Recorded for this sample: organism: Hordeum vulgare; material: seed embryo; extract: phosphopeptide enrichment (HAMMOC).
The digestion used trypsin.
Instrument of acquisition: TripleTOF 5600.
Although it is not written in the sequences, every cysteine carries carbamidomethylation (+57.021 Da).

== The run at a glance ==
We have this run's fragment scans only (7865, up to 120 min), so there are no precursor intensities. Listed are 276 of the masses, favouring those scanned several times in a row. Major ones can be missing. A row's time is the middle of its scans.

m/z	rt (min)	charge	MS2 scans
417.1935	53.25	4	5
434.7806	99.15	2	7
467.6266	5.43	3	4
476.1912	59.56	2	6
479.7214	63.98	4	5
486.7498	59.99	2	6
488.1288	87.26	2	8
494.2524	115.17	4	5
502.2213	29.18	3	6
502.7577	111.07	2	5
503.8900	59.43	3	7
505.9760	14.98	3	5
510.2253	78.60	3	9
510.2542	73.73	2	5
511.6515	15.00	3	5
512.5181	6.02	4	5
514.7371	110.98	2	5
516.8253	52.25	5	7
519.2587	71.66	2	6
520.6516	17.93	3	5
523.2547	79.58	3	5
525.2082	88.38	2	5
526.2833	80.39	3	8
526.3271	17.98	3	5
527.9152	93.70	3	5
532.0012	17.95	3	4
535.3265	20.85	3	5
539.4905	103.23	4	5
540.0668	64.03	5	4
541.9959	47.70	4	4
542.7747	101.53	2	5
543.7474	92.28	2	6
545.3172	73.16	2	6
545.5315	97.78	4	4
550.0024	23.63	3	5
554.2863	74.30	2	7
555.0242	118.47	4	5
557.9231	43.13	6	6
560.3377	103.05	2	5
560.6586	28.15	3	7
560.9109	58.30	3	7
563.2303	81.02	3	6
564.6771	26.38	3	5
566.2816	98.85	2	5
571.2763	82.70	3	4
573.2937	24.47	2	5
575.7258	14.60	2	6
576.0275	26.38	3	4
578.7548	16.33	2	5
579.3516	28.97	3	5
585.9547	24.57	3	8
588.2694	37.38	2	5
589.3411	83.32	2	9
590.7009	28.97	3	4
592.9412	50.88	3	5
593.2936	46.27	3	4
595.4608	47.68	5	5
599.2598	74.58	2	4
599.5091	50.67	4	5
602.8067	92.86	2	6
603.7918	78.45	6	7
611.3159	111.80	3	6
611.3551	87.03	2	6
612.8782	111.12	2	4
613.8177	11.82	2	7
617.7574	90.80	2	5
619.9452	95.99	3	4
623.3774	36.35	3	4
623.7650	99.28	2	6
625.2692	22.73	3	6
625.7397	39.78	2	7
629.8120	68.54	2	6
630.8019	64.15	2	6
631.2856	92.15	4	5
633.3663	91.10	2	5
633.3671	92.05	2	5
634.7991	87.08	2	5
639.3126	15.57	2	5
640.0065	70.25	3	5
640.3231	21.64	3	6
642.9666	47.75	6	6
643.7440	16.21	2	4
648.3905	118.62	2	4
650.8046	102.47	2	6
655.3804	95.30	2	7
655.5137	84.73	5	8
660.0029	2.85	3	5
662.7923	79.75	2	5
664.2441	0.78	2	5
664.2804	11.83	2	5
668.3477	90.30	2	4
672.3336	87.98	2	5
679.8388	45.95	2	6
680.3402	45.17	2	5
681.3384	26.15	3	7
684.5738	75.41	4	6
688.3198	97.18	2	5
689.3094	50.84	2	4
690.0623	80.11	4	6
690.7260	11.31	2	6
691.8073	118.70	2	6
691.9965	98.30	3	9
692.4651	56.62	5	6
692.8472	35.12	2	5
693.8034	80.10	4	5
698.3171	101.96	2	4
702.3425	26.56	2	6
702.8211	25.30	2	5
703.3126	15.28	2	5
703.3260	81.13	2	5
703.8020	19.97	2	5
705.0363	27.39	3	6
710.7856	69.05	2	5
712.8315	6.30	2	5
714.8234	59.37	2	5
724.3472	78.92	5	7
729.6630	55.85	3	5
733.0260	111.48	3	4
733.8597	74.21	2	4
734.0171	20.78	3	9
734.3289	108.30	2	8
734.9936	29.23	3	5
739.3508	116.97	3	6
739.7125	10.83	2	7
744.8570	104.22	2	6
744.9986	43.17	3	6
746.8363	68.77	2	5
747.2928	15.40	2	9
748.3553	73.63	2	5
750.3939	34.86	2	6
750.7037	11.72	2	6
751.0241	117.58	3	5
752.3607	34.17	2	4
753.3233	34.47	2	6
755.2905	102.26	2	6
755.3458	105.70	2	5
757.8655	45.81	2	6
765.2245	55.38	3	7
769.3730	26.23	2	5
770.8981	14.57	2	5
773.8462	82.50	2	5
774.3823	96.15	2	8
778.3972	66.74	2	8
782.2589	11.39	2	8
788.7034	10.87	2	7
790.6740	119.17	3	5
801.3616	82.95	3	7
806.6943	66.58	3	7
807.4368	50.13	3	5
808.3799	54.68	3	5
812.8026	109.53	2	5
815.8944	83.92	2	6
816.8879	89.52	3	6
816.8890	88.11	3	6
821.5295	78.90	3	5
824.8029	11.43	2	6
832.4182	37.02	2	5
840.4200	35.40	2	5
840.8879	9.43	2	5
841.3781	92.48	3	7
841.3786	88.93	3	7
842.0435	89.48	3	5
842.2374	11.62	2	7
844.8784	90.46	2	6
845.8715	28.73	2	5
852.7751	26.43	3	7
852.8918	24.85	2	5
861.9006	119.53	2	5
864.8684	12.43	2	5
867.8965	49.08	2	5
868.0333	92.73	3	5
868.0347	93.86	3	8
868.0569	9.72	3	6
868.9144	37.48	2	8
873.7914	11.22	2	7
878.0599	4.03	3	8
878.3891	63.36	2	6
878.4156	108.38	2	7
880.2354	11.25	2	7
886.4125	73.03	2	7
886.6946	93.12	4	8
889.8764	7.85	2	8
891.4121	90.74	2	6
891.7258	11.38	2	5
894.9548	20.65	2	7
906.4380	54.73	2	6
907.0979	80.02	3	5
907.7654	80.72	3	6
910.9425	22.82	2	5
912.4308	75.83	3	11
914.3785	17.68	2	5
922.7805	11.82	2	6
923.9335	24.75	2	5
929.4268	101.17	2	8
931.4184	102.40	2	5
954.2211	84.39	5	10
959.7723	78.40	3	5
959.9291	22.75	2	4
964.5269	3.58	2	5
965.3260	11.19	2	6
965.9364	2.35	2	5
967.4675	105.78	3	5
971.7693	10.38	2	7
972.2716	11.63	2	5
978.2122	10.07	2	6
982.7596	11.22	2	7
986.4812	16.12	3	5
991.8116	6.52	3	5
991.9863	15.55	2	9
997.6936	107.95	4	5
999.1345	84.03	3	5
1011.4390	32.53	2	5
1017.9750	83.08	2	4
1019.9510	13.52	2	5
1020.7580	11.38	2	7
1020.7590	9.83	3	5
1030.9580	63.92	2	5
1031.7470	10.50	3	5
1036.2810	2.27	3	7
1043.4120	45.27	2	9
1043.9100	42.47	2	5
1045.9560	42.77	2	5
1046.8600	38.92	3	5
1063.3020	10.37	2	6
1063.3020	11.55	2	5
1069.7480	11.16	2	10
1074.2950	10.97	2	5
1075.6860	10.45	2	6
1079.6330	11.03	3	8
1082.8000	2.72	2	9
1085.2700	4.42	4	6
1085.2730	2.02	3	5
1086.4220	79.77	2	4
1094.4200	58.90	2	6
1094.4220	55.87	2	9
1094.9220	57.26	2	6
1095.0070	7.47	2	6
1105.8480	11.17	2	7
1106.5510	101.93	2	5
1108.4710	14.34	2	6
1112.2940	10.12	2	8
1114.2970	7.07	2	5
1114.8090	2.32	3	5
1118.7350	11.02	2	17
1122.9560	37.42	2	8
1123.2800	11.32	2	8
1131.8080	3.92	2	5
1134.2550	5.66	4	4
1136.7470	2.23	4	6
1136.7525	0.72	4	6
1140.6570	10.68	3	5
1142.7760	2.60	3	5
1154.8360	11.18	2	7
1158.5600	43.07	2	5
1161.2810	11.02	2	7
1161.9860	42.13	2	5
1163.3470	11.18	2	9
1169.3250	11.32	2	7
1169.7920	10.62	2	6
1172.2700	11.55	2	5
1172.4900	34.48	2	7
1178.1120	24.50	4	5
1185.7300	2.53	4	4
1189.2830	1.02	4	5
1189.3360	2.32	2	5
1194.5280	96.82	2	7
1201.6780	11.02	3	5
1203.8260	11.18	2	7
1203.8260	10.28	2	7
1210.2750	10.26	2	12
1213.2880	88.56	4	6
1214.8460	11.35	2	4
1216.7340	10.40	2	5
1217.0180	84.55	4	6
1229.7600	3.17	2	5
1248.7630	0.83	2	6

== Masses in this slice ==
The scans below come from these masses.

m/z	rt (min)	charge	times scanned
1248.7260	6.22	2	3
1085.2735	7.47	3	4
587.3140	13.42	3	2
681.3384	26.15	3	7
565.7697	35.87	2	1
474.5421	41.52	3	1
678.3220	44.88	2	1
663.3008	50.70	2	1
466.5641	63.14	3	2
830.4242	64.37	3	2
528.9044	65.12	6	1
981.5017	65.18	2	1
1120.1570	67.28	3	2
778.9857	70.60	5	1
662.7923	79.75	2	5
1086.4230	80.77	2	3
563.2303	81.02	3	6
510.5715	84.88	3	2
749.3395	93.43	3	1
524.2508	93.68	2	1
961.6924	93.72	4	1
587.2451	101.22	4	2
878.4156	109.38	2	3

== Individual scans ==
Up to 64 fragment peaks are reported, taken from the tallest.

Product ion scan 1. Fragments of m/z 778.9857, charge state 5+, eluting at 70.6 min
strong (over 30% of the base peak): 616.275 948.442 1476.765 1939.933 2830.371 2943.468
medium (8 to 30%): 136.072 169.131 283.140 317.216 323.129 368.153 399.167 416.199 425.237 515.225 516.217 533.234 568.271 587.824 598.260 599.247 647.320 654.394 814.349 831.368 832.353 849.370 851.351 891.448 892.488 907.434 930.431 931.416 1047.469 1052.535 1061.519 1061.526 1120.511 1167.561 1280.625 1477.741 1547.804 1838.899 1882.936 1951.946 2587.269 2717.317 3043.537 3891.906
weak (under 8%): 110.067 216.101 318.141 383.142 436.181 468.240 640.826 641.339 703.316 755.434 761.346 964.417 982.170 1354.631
Best match: EAANFTSQVIIMNHPGQIGNGYAPVLDCHTSHIAVK isolated at M+1
Confidence: 0.90
Fragment matches:
  317.216 y3
  654.394 y6
  755.434 y7
  892.488 y8
  1052.535 y9
  1167.561 y10
  1280.625 y11
  640.826 y11(2+)
  1476.765 y13
  1547.804 y14
  533.234 b5
  849.370 b8
  948.442 b9
  1061.526 b10
  1838.899 b17
  1951.946 b18
  368.153 b4-H2O
  515.225 b5-H2O
  516.217 b5-NH3
  616.275 b6-H2O
  703.316 b7-H2O
  831.368 b8-H2O
  832.353 b8-NH3
  930.431 b9-H2O
  931.416 b9-NH3
  283.140 internal PGQ
  425.237 internal PVLD

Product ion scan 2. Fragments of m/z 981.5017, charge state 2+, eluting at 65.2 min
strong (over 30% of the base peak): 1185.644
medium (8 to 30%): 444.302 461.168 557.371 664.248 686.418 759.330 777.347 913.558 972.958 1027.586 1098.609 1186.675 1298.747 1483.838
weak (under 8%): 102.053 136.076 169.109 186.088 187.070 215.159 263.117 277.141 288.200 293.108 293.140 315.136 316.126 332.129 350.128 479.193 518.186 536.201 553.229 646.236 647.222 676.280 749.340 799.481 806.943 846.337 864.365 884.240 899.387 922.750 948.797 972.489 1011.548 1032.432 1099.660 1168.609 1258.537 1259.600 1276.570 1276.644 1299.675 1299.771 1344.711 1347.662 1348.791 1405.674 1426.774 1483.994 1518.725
Best match: EGYEGQISANNIEIGVIR
Confidence: 0.99
Fragment matches:
  288.200 y2
  444.302 y4
  557.371 y5
  686.418 y6
  913.558 y8
  1027.586 y9
  1098.609 y10
  1185.644 y11
  1298.747 y12
  1426.774 y13
  1483.838 y14
  806.943 y15(2+)
  187.070 b2
  350.128 b3
  536.201 b5
  664.248 b6
  777.347 b7
  864.365 b8
  1276.570 b12
  1518.725 b14
  1168.609 y11-NH3
  332.129 b3-H2O
  461.168 b4-H2O
  518.186 b5-H2O
  646.236 b6-H2O
  647.222 b6-NH3
  759.330 b7-H2O
  1032.432 b10-NH3
  749.340 a7
  972.489 precursor-H2O(2+)
  186.088 internal GQ
  136.076 immonium Y

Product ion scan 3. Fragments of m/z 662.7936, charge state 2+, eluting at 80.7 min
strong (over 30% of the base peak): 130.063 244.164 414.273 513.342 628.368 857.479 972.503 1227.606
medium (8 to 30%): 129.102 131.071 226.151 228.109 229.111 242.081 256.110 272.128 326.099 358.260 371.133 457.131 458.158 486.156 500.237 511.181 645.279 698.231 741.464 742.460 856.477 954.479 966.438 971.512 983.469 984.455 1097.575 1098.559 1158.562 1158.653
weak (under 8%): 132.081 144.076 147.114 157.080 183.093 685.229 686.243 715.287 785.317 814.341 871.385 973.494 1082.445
Best match: S[+79.9663]WDDIDVGLPK
Confidence: 0.99
Fragment matches:
  147.114 y1
  244.164 y2
  414.273 y4
  513.342 y5
  628.368 y6
  741.464 y7
  856.477 y8
  971.512 y9
  129.102 y1-H2O
  954.479 y9-NH3
  256.110 b2-H3PO4
  371.133 b3-H3PO4
  486.156 b4-H3PO4
  272.128 internal DVG

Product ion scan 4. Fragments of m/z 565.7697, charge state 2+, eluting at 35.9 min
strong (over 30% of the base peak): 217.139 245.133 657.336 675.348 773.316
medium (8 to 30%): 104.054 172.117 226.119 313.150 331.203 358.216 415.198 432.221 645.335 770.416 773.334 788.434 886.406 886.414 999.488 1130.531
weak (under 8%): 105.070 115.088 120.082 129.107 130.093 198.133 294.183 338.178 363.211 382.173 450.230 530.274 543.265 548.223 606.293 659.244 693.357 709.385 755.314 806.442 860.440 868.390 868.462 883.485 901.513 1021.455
Best match: MLLPQSS[+79.9663]FK
Confidence: 0.65
Close rivals: MLLPQS[+79.9663]SFK, 0.30
Too few site-determining ions to place the modification firmly.
Fragment matches (first sequence):
  294.183 y2
  773.316 y6
  886.406 y7
  999.488 y8
  245.133 b2
  358.216 b3
  450.230 y4-H3PO4
  659.244 y5-NH3
  675.348 y6-H3PO4
  755.314 y6-H2O
  338.178 y6-H3PO4(2+)
  788.434 y7-H3PO4
  868.390 y7-H2O
  901.513 y8-H3PO4
  217.139 a2
  1130.531 precursor
  226.119 internal PQ
  313.150 internal PQS
  104.054 immonium M
  120.082 immonium F

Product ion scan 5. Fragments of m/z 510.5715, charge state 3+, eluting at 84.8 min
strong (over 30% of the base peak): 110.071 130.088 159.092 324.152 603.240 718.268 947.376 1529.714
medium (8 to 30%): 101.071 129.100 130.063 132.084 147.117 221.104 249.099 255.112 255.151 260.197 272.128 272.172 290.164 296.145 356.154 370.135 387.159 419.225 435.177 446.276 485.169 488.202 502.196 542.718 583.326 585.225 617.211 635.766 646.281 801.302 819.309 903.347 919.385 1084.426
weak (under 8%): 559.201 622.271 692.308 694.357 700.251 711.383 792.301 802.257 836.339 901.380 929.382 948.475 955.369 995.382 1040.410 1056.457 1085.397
Best match: TDRDDDTQHWIK
Confidence: 0.99
Fragment matches:
  260.197 y2
  446.276 y3
  583.326 y4
  711.383 y5
  488.202 b4
  603.240 b5
  718.268 b6
  819.309 b7
  947.376 b8
  1084.426 b9
  542.718 b9(2+)
  635.766 b10(2+)
  692.308 b11(2+)
  130.088 y1-NH3
  694.357 y5-NH3
  356.154 b3-NH3
  585.225 b5-H2O
  700.251 b6-H2O
  801.302 b7-H2O
  387.159 internal DRD
  101.071 immonium Q
  110.071 immonium H
  159.092 immonium W

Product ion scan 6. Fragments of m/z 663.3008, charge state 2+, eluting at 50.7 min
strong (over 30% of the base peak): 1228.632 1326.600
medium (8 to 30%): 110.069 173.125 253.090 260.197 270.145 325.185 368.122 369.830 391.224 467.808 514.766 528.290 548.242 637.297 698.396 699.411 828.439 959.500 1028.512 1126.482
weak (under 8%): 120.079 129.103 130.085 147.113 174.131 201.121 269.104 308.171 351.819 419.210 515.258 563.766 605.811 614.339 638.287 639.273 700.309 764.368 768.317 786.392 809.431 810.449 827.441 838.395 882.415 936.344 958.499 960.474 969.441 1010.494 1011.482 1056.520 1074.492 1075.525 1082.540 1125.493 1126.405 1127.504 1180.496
Best match: SIS[+79.9663]MEGLHMLK
Confidence: 0.90
Close rivals: S[+79.9663]ISMEGLHMLK, 0.05
Too few site-determining ions to place the modification firmly.
Fragment matches (first sequence):
  147.113 y1
  260.197 y2
  528.290 y4
  698.396 y6
  827.441 y7
  958.499 y8
  1125.493 y9
  201.121 b2
  368.122 b3
  129.103 y1-H2O
  130.085 y1-NH3
  809.431 y7-H2O
  270.145 b3-H3PO4
  173.125 a2
  308.171 internal GLH
  110.069 immonium H

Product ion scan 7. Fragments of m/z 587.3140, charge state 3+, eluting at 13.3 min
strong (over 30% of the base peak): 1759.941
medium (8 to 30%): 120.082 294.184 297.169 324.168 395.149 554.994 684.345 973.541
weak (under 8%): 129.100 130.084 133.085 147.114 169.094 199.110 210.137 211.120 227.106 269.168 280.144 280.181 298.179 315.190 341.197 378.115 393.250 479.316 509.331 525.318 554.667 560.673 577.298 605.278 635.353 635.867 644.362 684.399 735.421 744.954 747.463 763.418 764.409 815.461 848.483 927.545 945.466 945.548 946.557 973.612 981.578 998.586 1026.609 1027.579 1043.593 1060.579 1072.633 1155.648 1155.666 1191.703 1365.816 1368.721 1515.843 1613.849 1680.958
Best match: ARS[+79.9663]PLPSRPVPEVFK
Confidence: 0.98
Fragment matches:
  147.114 y1
  294.184 y2
  393.250 y3
  815.461 y7
  1155.648 y10
  1365.816 y12
  395.149 b3
  605.278 b5
  945.466 b8
  684.345 b12(2+)
  1613.849 b14
  210.137 b2-H2O
  211.120 b2-NH3
  297.169 b3-H3PO4
  378.115 b3-NH3
  1043.593 b10-H3PO4
  635.353 b12-H3PO4(2+)
  1515.843 b14-H3PO4
  298.179 internal LPS
  120.082 immonium F

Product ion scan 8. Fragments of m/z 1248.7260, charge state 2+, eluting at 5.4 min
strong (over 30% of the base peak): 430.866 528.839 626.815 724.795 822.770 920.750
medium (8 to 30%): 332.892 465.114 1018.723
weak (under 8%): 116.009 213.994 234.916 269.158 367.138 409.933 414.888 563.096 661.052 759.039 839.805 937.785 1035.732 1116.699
Best match: none found

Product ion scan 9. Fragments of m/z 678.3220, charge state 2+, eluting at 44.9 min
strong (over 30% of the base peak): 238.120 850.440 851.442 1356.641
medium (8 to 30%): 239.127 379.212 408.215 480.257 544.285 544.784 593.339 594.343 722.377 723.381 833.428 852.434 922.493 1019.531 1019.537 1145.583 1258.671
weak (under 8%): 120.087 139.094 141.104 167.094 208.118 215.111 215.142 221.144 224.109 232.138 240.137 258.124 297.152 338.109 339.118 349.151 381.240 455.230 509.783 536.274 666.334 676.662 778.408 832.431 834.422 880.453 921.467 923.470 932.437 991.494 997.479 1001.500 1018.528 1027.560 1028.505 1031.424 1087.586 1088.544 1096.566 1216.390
Best match: LGS[+79.9663]PAQELTFGR
Confidence: 0.99
Fragment matches:
  232.138 y2
  379.212 y3
  480.257 y4
  593.339 y5
  722.377 y6
  850.440 y7
  921.467 y8
  1018.528 y9
  338.109 b3
  215.111 y2-NH3
  832.431 y7-H2O
  833.428 y7-NH3
  1001.500 y9-NH3
  544.285 y10-H3PO4(2+)
  240.137 b3-H3PO4
  536.274 b6-H3PO4
  778.408 b8-H3PO4
  297.152 internal PAQ
  1019.537 y9 isotope

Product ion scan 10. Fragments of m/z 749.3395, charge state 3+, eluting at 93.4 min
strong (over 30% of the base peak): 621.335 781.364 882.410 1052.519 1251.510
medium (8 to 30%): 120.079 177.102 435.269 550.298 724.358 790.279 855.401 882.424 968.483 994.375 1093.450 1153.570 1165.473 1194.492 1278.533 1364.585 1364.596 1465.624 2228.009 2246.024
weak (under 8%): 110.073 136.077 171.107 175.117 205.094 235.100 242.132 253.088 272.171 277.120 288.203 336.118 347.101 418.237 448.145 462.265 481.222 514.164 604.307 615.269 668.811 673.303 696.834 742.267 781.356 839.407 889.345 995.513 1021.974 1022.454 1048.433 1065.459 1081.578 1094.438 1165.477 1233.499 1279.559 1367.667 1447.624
Best match: GFFECTHDVTGLTCADFLR
Confidence: 0.99
Fragment matches:
  175.117 y1
  288.203 y2
  435.269 y3
  550.298 y4
  621.335 y5
  781.364 y6
  882.410 y7
  995.513 y8
  1052.519 y9
  1153.570 y10
  1367.667 y12
  205.094 b2
  994.375 b8
  1093.450 b9
  1194.492 b10
  1251.510 b11
  1364.596 b12
  1465.624 b13
  604.307 y5-NH3
  1233.499 b11-H2O
  1447.624 b13-H2O
  177.102 a2
  277.120 internal FE
  347.101 internal CAD
  110.073 immonium H
  120.079 immonium F

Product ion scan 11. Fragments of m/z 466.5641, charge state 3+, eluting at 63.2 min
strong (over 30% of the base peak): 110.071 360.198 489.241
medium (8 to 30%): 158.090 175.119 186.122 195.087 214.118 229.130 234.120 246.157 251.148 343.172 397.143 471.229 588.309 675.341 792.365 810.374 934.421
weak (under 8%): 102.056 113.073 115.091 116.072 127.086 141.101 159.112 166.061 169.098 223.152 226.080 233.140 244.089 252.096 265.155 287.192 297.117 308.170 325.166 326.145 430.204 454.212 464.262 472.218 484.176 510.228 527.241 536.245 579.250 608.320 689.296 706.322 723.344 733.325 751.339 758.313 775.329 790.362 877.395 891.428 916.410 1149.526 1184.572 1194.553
Best match: NVIHGSDSVENAR
Confidence: 0.99
Fragment matches:
  175.119 y1
  246.157 y2
  360.198 y3
  489.241 y4
  588.309 y5
  675.341 y6
  790.362 y7
  877.395 y8
  934.421 y9
  536.245 y10(2+)
  1184.572 y11
  214.118 b2
  464.262 b4
  608.320 b6
  723.344 b7
  810.374 b8
  158.090 y1-NH3
  229.130 y2-NH3
  343.172 y3-NH3
  471.229 y4-H2O
  472.218 y4-NH3
  430.204 y8-H2O(2+)
  916.410 y9-H2O
  527.241 y10-H2O(2+)
  706.322 b7-NH3
  792.365 b8-H2O
  891.428 b9-H2O
  186.122 a2
  195.087 internal HG
  251.148 internal IH
  308.170 internal IHG
  397.143 internal HGSD
  102.056 immonium E
  110.071 immonium H

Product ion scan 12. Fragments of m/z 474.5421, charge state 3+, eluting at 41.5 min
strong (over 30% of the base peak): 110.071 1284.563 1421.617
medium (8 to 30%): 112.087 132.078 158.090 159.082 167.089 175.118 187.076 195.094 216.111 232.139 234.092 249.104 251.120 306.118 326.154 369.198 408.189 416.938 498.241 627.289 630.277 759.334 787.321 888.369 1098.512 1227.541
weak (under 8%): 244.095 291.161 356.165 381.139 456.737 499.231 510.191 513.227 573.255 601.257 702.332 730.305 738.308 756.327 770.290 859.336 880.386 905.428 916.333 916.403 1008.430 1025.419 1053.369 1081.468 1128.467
Best match: HGEGEREEEHGR
Confidence: 0.99
Fragment matches:
  175.118 y1
  232.139 y2
  369.198 y3
  498.241 y4
  627.289 y5
  756.327 y6
  1098.512 y9
  1227.541 y10
  1284.563 y11
  510.191 b5
  158.090 y1-NH3
  738.308 y6-H2O
  1081.468 y9-NH3
  306.118 b3-H2O
  167.089 a2
  1421.617 precursor
  244.095 internal GEG
  110.071 immonium H
  112.087 immonium R-NH3

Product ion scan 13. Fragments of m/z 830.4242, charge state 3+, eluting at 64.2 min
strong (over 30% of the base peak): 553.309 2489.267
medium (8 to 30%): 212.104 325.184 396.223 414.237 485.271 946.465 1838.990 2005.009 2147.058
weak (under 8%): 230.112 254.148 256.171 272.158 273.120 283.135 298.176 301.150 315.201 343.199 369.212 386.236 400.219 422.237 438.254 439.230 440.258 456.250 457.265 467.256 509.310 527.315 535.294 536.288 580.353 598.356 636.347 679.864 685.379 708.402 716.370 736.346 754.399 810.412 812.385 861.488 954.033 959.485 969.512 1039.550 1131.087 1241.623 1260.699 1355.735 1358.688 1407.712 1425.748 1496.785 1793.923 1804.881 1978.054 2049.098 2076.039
Best match: ASALAALSNAFNPSSKPKT[+79.9663]PPPSR
Confidence: 0.85
Close rivals: ASALAALSNAFNPSS[+79.9663]KPKTPPPSR, 0.05
Too few site-determining ions to place the modification firmly.
Fragment matches (first sequence):
  456.250 y4
  553.309 y5
  959.485 y8
  1358.688 y12
  810.412 y14(2+)
  1804.881 y16
  946.465 y17(2+)
  2005.009 y18
  2076.039 y19
  2147.058 y20
  230.112 b3
  343.199 b4
  414.237 b5
  485.271 b6
  598.356 b7
  685.379 b8
  438.254 y4-H2O
  439.230 y4-NH3
  535.294 y5-H2O
  536.288 y5-NH3
  636.347 y6-H3PO4
  861.488 y8-H3PO4
  1260.699 y12-H3PO4
  1793.923 y17-H3PO4
  1978.054 y19-H3PO4
  2049.098 y20-H3PO4
  212.104 b3-H2O
  325.184 b4-H2O
  396.223 b5-H2O
  467.256 b6-H2O
  580.353 b7-H2O
  1838.990 b19-H3PO4
  2489.267 precursor
  273.120 internal SNA
  400.219 internal PSSK

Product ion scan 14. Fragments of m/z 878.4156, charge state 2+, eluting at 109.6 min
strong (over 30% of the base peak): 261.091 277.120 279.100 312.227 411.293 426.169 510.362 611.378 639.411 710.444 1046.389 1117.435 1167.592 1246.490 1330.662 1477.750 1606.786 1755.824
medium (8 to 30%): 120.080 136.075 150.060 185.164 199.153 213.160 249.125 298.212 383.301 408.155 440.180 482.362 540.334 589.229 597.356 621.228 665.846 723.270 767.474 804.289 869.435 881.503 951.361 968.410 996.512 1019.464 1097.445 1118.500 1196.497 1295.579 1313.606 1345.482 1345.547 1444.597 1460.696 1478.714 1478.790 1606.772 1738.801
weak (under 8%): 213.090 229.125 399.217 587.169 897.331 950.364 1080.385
Best match: not identified

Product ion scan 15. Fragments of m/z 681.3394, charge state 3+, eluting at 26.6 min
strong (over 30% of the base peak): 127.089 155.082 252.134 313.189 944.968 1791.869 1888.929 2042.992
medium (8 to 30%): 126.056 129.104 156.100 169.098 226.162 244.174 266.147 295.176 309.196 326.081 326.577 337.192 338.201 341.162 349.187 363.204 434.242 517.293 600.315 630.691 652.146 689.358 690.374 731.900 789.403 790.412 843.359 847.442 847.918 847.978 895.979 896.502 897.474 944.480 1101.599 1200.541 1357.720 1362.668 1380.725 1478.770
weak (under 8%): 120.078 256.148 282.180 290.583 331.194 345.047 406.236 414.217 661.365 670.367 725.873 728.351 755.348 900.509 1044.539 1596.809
Best match: GPPPPAAPSAPLFSTDKS[+79.9663]PK
Confidence: 0.75
Close rivals: GPPPPAAPSAPLFST[+79.9663]DKSPK, 0.10; GPPPPAAPSAPLFS[+79.9663]TDKSPK, 0.05
Too few site-determining ions to place the modification firmly.
Fragment matches (first sequence):
  755.348 y6
  944.480 y18(2+)
  155.082 b2
  252.134 b3
  349.187 b4
  129.104 y1-H2O
  313.189 y3-H3PO4
  1101.599 y10-H3PO4
  127.089 a2
  282.180 internal APL
  363.204 internal PPPA
  434.242 internal PPPAA
  120.078 immonium F

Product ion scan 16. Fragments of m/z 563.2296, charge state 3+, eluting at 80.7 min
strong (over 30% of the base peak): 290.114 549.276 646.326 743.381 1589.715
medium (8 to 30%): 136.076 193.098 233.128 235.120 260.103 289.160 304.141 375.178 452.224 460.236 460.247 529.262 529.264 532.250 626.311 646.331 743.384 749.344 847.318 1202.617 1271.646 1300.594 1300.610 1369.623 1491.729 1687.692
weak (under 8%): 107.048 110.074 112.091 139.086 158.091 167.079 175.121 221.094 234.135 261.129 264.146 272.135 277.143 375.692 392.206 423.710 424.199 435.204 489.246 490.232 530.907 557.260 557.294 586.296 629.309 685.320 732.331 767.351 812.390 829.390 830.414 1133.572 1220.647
Best match: GYS[+79.9663]PHRS[+79.9663]PPPYGGR
Confidence: 0.99
Fragment matches:
  175.121 y1
  289.160 y3
  452.224 y4
  549.276 y5
  646.331 y6
  743.384 y7
  1300.594 y11
  221.094 b2
  158.091 y1-NH3
  272.135 y3-NH3
  435.204 y4-NH3
  532.250 y5-NH3
  629.309 y6-NH3
  812.390 y8-H3PO4
  1202.617 y11-H3PO4
  1369.623 y12-H3PO4
  685.320 y12-H3PO4(2+)
  290.114 b3-H3PO4
  847.318 b7-H3PO4
  193.098 a2
  235.120 internal PH
  110.074 immonium H
  136.076 immonium Y

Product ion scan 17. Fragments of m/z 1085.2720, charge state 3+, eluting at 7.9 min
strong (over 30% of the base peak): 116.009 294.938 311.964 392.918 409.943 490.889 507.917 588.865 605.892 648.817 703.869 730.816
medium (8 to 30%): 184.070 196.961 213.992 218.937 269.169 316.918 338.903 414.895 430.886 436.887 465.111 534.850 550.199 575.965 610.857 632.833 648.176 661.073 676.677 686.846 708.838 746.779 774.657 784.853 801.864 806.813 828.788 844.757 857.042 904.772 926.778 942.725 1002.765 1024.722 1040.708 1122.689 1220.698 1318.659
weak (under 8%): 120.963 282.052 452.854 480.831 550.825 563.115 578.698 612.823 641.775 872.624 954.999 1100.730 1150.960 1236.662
Best match: no confident match

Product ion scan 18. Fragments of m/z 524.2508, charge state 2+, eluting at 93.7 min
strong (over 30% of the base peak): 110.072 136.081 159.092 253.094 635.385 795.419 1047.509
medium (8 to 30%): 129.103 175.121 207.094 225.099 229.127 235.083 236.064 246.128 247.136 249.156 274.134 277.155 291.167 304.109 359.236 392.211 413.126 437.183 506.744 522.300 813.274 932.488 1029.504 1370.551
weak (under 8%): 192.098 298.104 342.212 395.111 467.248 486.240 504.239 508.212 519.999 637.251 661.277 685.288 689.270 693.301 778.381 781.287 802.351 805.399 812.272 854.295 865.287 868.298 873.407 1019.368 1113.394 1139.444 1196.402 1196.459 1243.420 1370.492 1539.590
Best match: DHCLYLAR
Confidence: 0.90
Fragment matches:
  175.121 y1
  359.236 y3
  522.300 y4
  635.385 y5
  795.419 y6
  932.488 y7
  253.094 b2
  413.126 b3
  689.270 b5
  802.351 b6
  873.407 b7
  229.127 y2-NH3
  342.212 y3-NH3
  778.381 y6-NH3
  235.083 b2-H2O
  395.111 b3-H2O
  225.099 a2
  661.277 a5
  1047.509 precursor
  277.155 internal LY
  437.183 internal CLY
  110.072 immonium H

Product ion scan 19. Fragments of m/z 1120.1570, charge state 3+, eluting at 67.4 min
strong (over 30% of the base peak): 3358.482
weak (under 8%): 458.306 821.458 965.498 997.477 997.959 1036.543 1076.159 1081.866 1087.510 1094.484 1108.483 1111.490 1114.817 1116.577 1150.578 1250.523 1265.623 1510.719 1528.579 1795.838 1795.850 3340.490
Best match: QGTEADTATHVSS[+79.9663]PTPTSNMDNAGSYAEAVLR
Confidence: 0.65
Close rivals: QGTEADTATHVS[+79.9663]SPTPTSNMDNAGSYAEAVLR, 0.20
Too few site-determining ions to place the modification firmly.
Fragment matches (first sequence):
  458.306 y4
  821.458 y7
  965.498 y9
  1036.543 y10
  1150.578 y11
  1265.623 y12
  1510.719 y14
  1795.838 y17
  997.477 y19(2+)
  1111.490 b11
  1094.484 b11-NH3
  1087.510 precursor-H3PO4(3+)
  3358.482 precursor

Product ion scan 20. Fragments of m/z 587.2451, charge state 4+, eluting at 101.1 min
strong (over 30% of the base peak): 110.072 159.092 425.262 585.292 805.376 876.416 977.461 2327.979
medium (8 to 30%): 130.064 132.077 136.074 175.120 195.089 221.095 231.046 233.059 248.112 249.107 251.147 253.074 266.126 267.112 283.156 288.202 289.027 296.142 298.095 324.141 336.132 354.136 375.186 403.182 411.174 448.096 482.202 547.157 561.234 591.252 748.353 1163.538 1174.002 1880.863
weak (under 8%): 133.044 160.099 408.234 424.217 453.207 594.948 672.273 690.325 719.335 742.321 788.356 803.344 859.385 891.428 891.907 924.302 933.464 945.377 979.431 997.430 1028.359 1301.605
Best match: no confident match

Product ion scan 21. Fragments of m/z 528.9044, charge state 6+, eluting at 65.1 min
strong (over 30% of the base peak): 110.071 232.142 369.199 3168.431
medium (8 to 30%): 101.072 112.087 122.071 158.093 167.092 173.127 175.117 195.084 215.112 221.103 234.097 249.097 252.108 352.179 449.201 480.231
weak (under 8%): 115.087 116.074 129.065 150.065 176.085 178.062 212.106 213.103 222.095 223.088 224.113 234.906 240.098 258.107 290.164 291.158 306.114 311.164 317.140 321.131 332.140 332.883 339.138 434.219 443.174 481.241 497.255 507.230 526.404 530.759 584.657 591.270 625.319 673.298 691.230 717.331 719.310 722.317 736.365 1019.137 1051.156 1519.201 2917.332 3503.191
Best match: unassigned

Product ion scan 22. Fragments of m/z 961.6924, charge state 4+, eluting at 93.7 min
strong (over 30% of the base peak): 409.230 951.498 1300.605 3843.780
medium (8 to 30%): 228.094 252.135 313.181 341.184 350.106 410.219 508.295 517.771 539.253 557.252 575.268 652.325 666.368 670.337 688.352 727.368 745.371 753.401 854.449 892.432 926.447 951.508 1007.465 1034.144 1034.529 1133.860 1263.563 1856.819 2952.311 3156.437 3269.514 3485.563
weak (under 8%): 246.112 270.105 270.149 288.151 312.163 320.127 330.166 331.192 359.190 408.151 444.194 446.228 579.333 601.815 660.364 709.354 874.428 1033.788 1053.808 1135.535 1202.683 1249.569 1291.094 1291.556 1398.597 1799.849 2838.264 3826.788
Best match: ASSLSELGFDAGGASSGFFRPVADGCPAT[+79.9663]PTSSAVPHR
Confidence: 0.99
Fragment matches:
  409.230 y3
  508.295 y4
  579.333 y5
  666.368 y6
  753.401 y7
  854.449 y8
  951.498 y9
  1300.605 y12
  1291.094 y24(2+)
  2952.311 y29
  1033.788 y30(3+)
  3156.437 y31
  3269.514 y32
  3485.563 y34
  1799.849 y35(2+)
  246.112 b3
  359.190 b4
  446.228 b5
  575.268 b6
  688.352 b7
  745.371 b8
  892.432 b9
  1007.465 b10
  1135.535 b12
  1263.563 b14
  1034.529 y10-H3PO4
  517.771 y10-H3PO4(2+)
  601.815 y12-H3PO4(2+)
  228.094 b3-H2O
  341.184 b4-H2O
  557.252 b6-H2O
  670.337 b7-H2O
  727.368 b8-H2O
  874.428 b9-H2O
  320.127 internal GFD
  330.166 internal LSE

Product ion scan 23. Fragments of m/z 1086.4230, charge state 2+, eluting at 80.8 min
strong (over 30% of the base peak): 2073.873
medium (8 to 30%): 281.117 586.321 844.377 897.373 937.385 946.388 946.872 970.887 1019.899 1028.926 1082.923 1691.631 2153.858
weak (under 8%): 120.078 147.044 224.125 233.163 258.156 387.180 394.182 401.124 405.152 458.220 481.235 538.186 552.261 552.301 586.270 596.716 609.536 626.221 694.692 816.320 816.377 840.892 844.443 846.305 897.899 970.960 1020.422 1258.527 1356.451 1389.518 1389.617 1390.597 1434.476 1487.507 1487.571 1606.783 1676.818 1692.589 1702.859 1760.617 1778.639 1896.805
Best match: KEEAKEES[+79.9663]DDDMGFSLFD
Confidence: 0.99
Fragment matches:
  281.117 y2
  481.235 y4
  387.180 b3
  458.220 b4
  586.321 b5
  1487.507 b12
  1691.631 b14
  846.305 b14(2+)
  1778.639 b15
  1019.899 b17(2+)
  1258.527 b11-H3PO4
  1760.617 b15-H2O
  897.373 b16-H3PO4(2+)

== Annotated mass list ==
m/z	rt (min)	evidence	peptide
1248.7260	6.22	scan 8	unlabelled
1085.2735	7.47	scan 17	unlabelled
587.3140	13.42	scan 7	ARS[+79.9663]PLPSRPVPEVFK
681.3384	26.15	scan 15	GPPPPAAPSAPLFSTDKS[+79.9663]PK (site uncertain)
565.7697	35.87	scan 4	MLLPQSS[+79.9663]FK (site uncertain)
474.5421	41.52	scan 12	HGEGEREEEHGR
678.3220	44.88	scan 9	LGS[+79.9663]PAQELTFGR
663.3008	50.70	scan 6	SIS[+79.9663]MEGLHMLK (site uncertain)
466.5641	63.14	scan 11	NVIHGSDSVENAR
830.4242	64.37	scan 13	ASALAALSNAFNPSSKPKT[+79.9663]PPPSR (site uncertain)
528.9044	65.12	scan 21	unlabelled
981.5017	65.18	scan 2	EGYEGQISANNIEIGVIR
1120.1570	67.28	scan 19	QGTEADTATHVSS[+79.9663]PTPTSNMDNAGSYAEAVLR (site uncertain)
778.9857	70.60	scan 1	EAANFTSQVIIMNHPGQIGNGYAPVLDCHTSHIAVK isolated at M+1
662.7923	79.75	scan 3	S[+79.9663]WDDIDVGLPK
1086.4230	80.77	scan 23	KEEAKEES[+79.9663]DDDMGFSLFD
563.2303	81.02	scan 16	GYS[+79.9663]PHRS[+79.9663]PPPYGGR
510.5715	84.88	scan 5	TDRDDDTQHWIK
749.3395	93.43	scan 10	GFFECTHDVTGLTCADFLR
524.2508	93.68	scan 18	DHCLYLAR
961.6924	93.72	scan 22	ASSLSELGFDAGGASSGFFRPVADGCPAT[+79.9663]PTSSAVPHR
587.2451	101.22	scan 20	unlabelled
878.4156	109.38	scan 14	unlabelled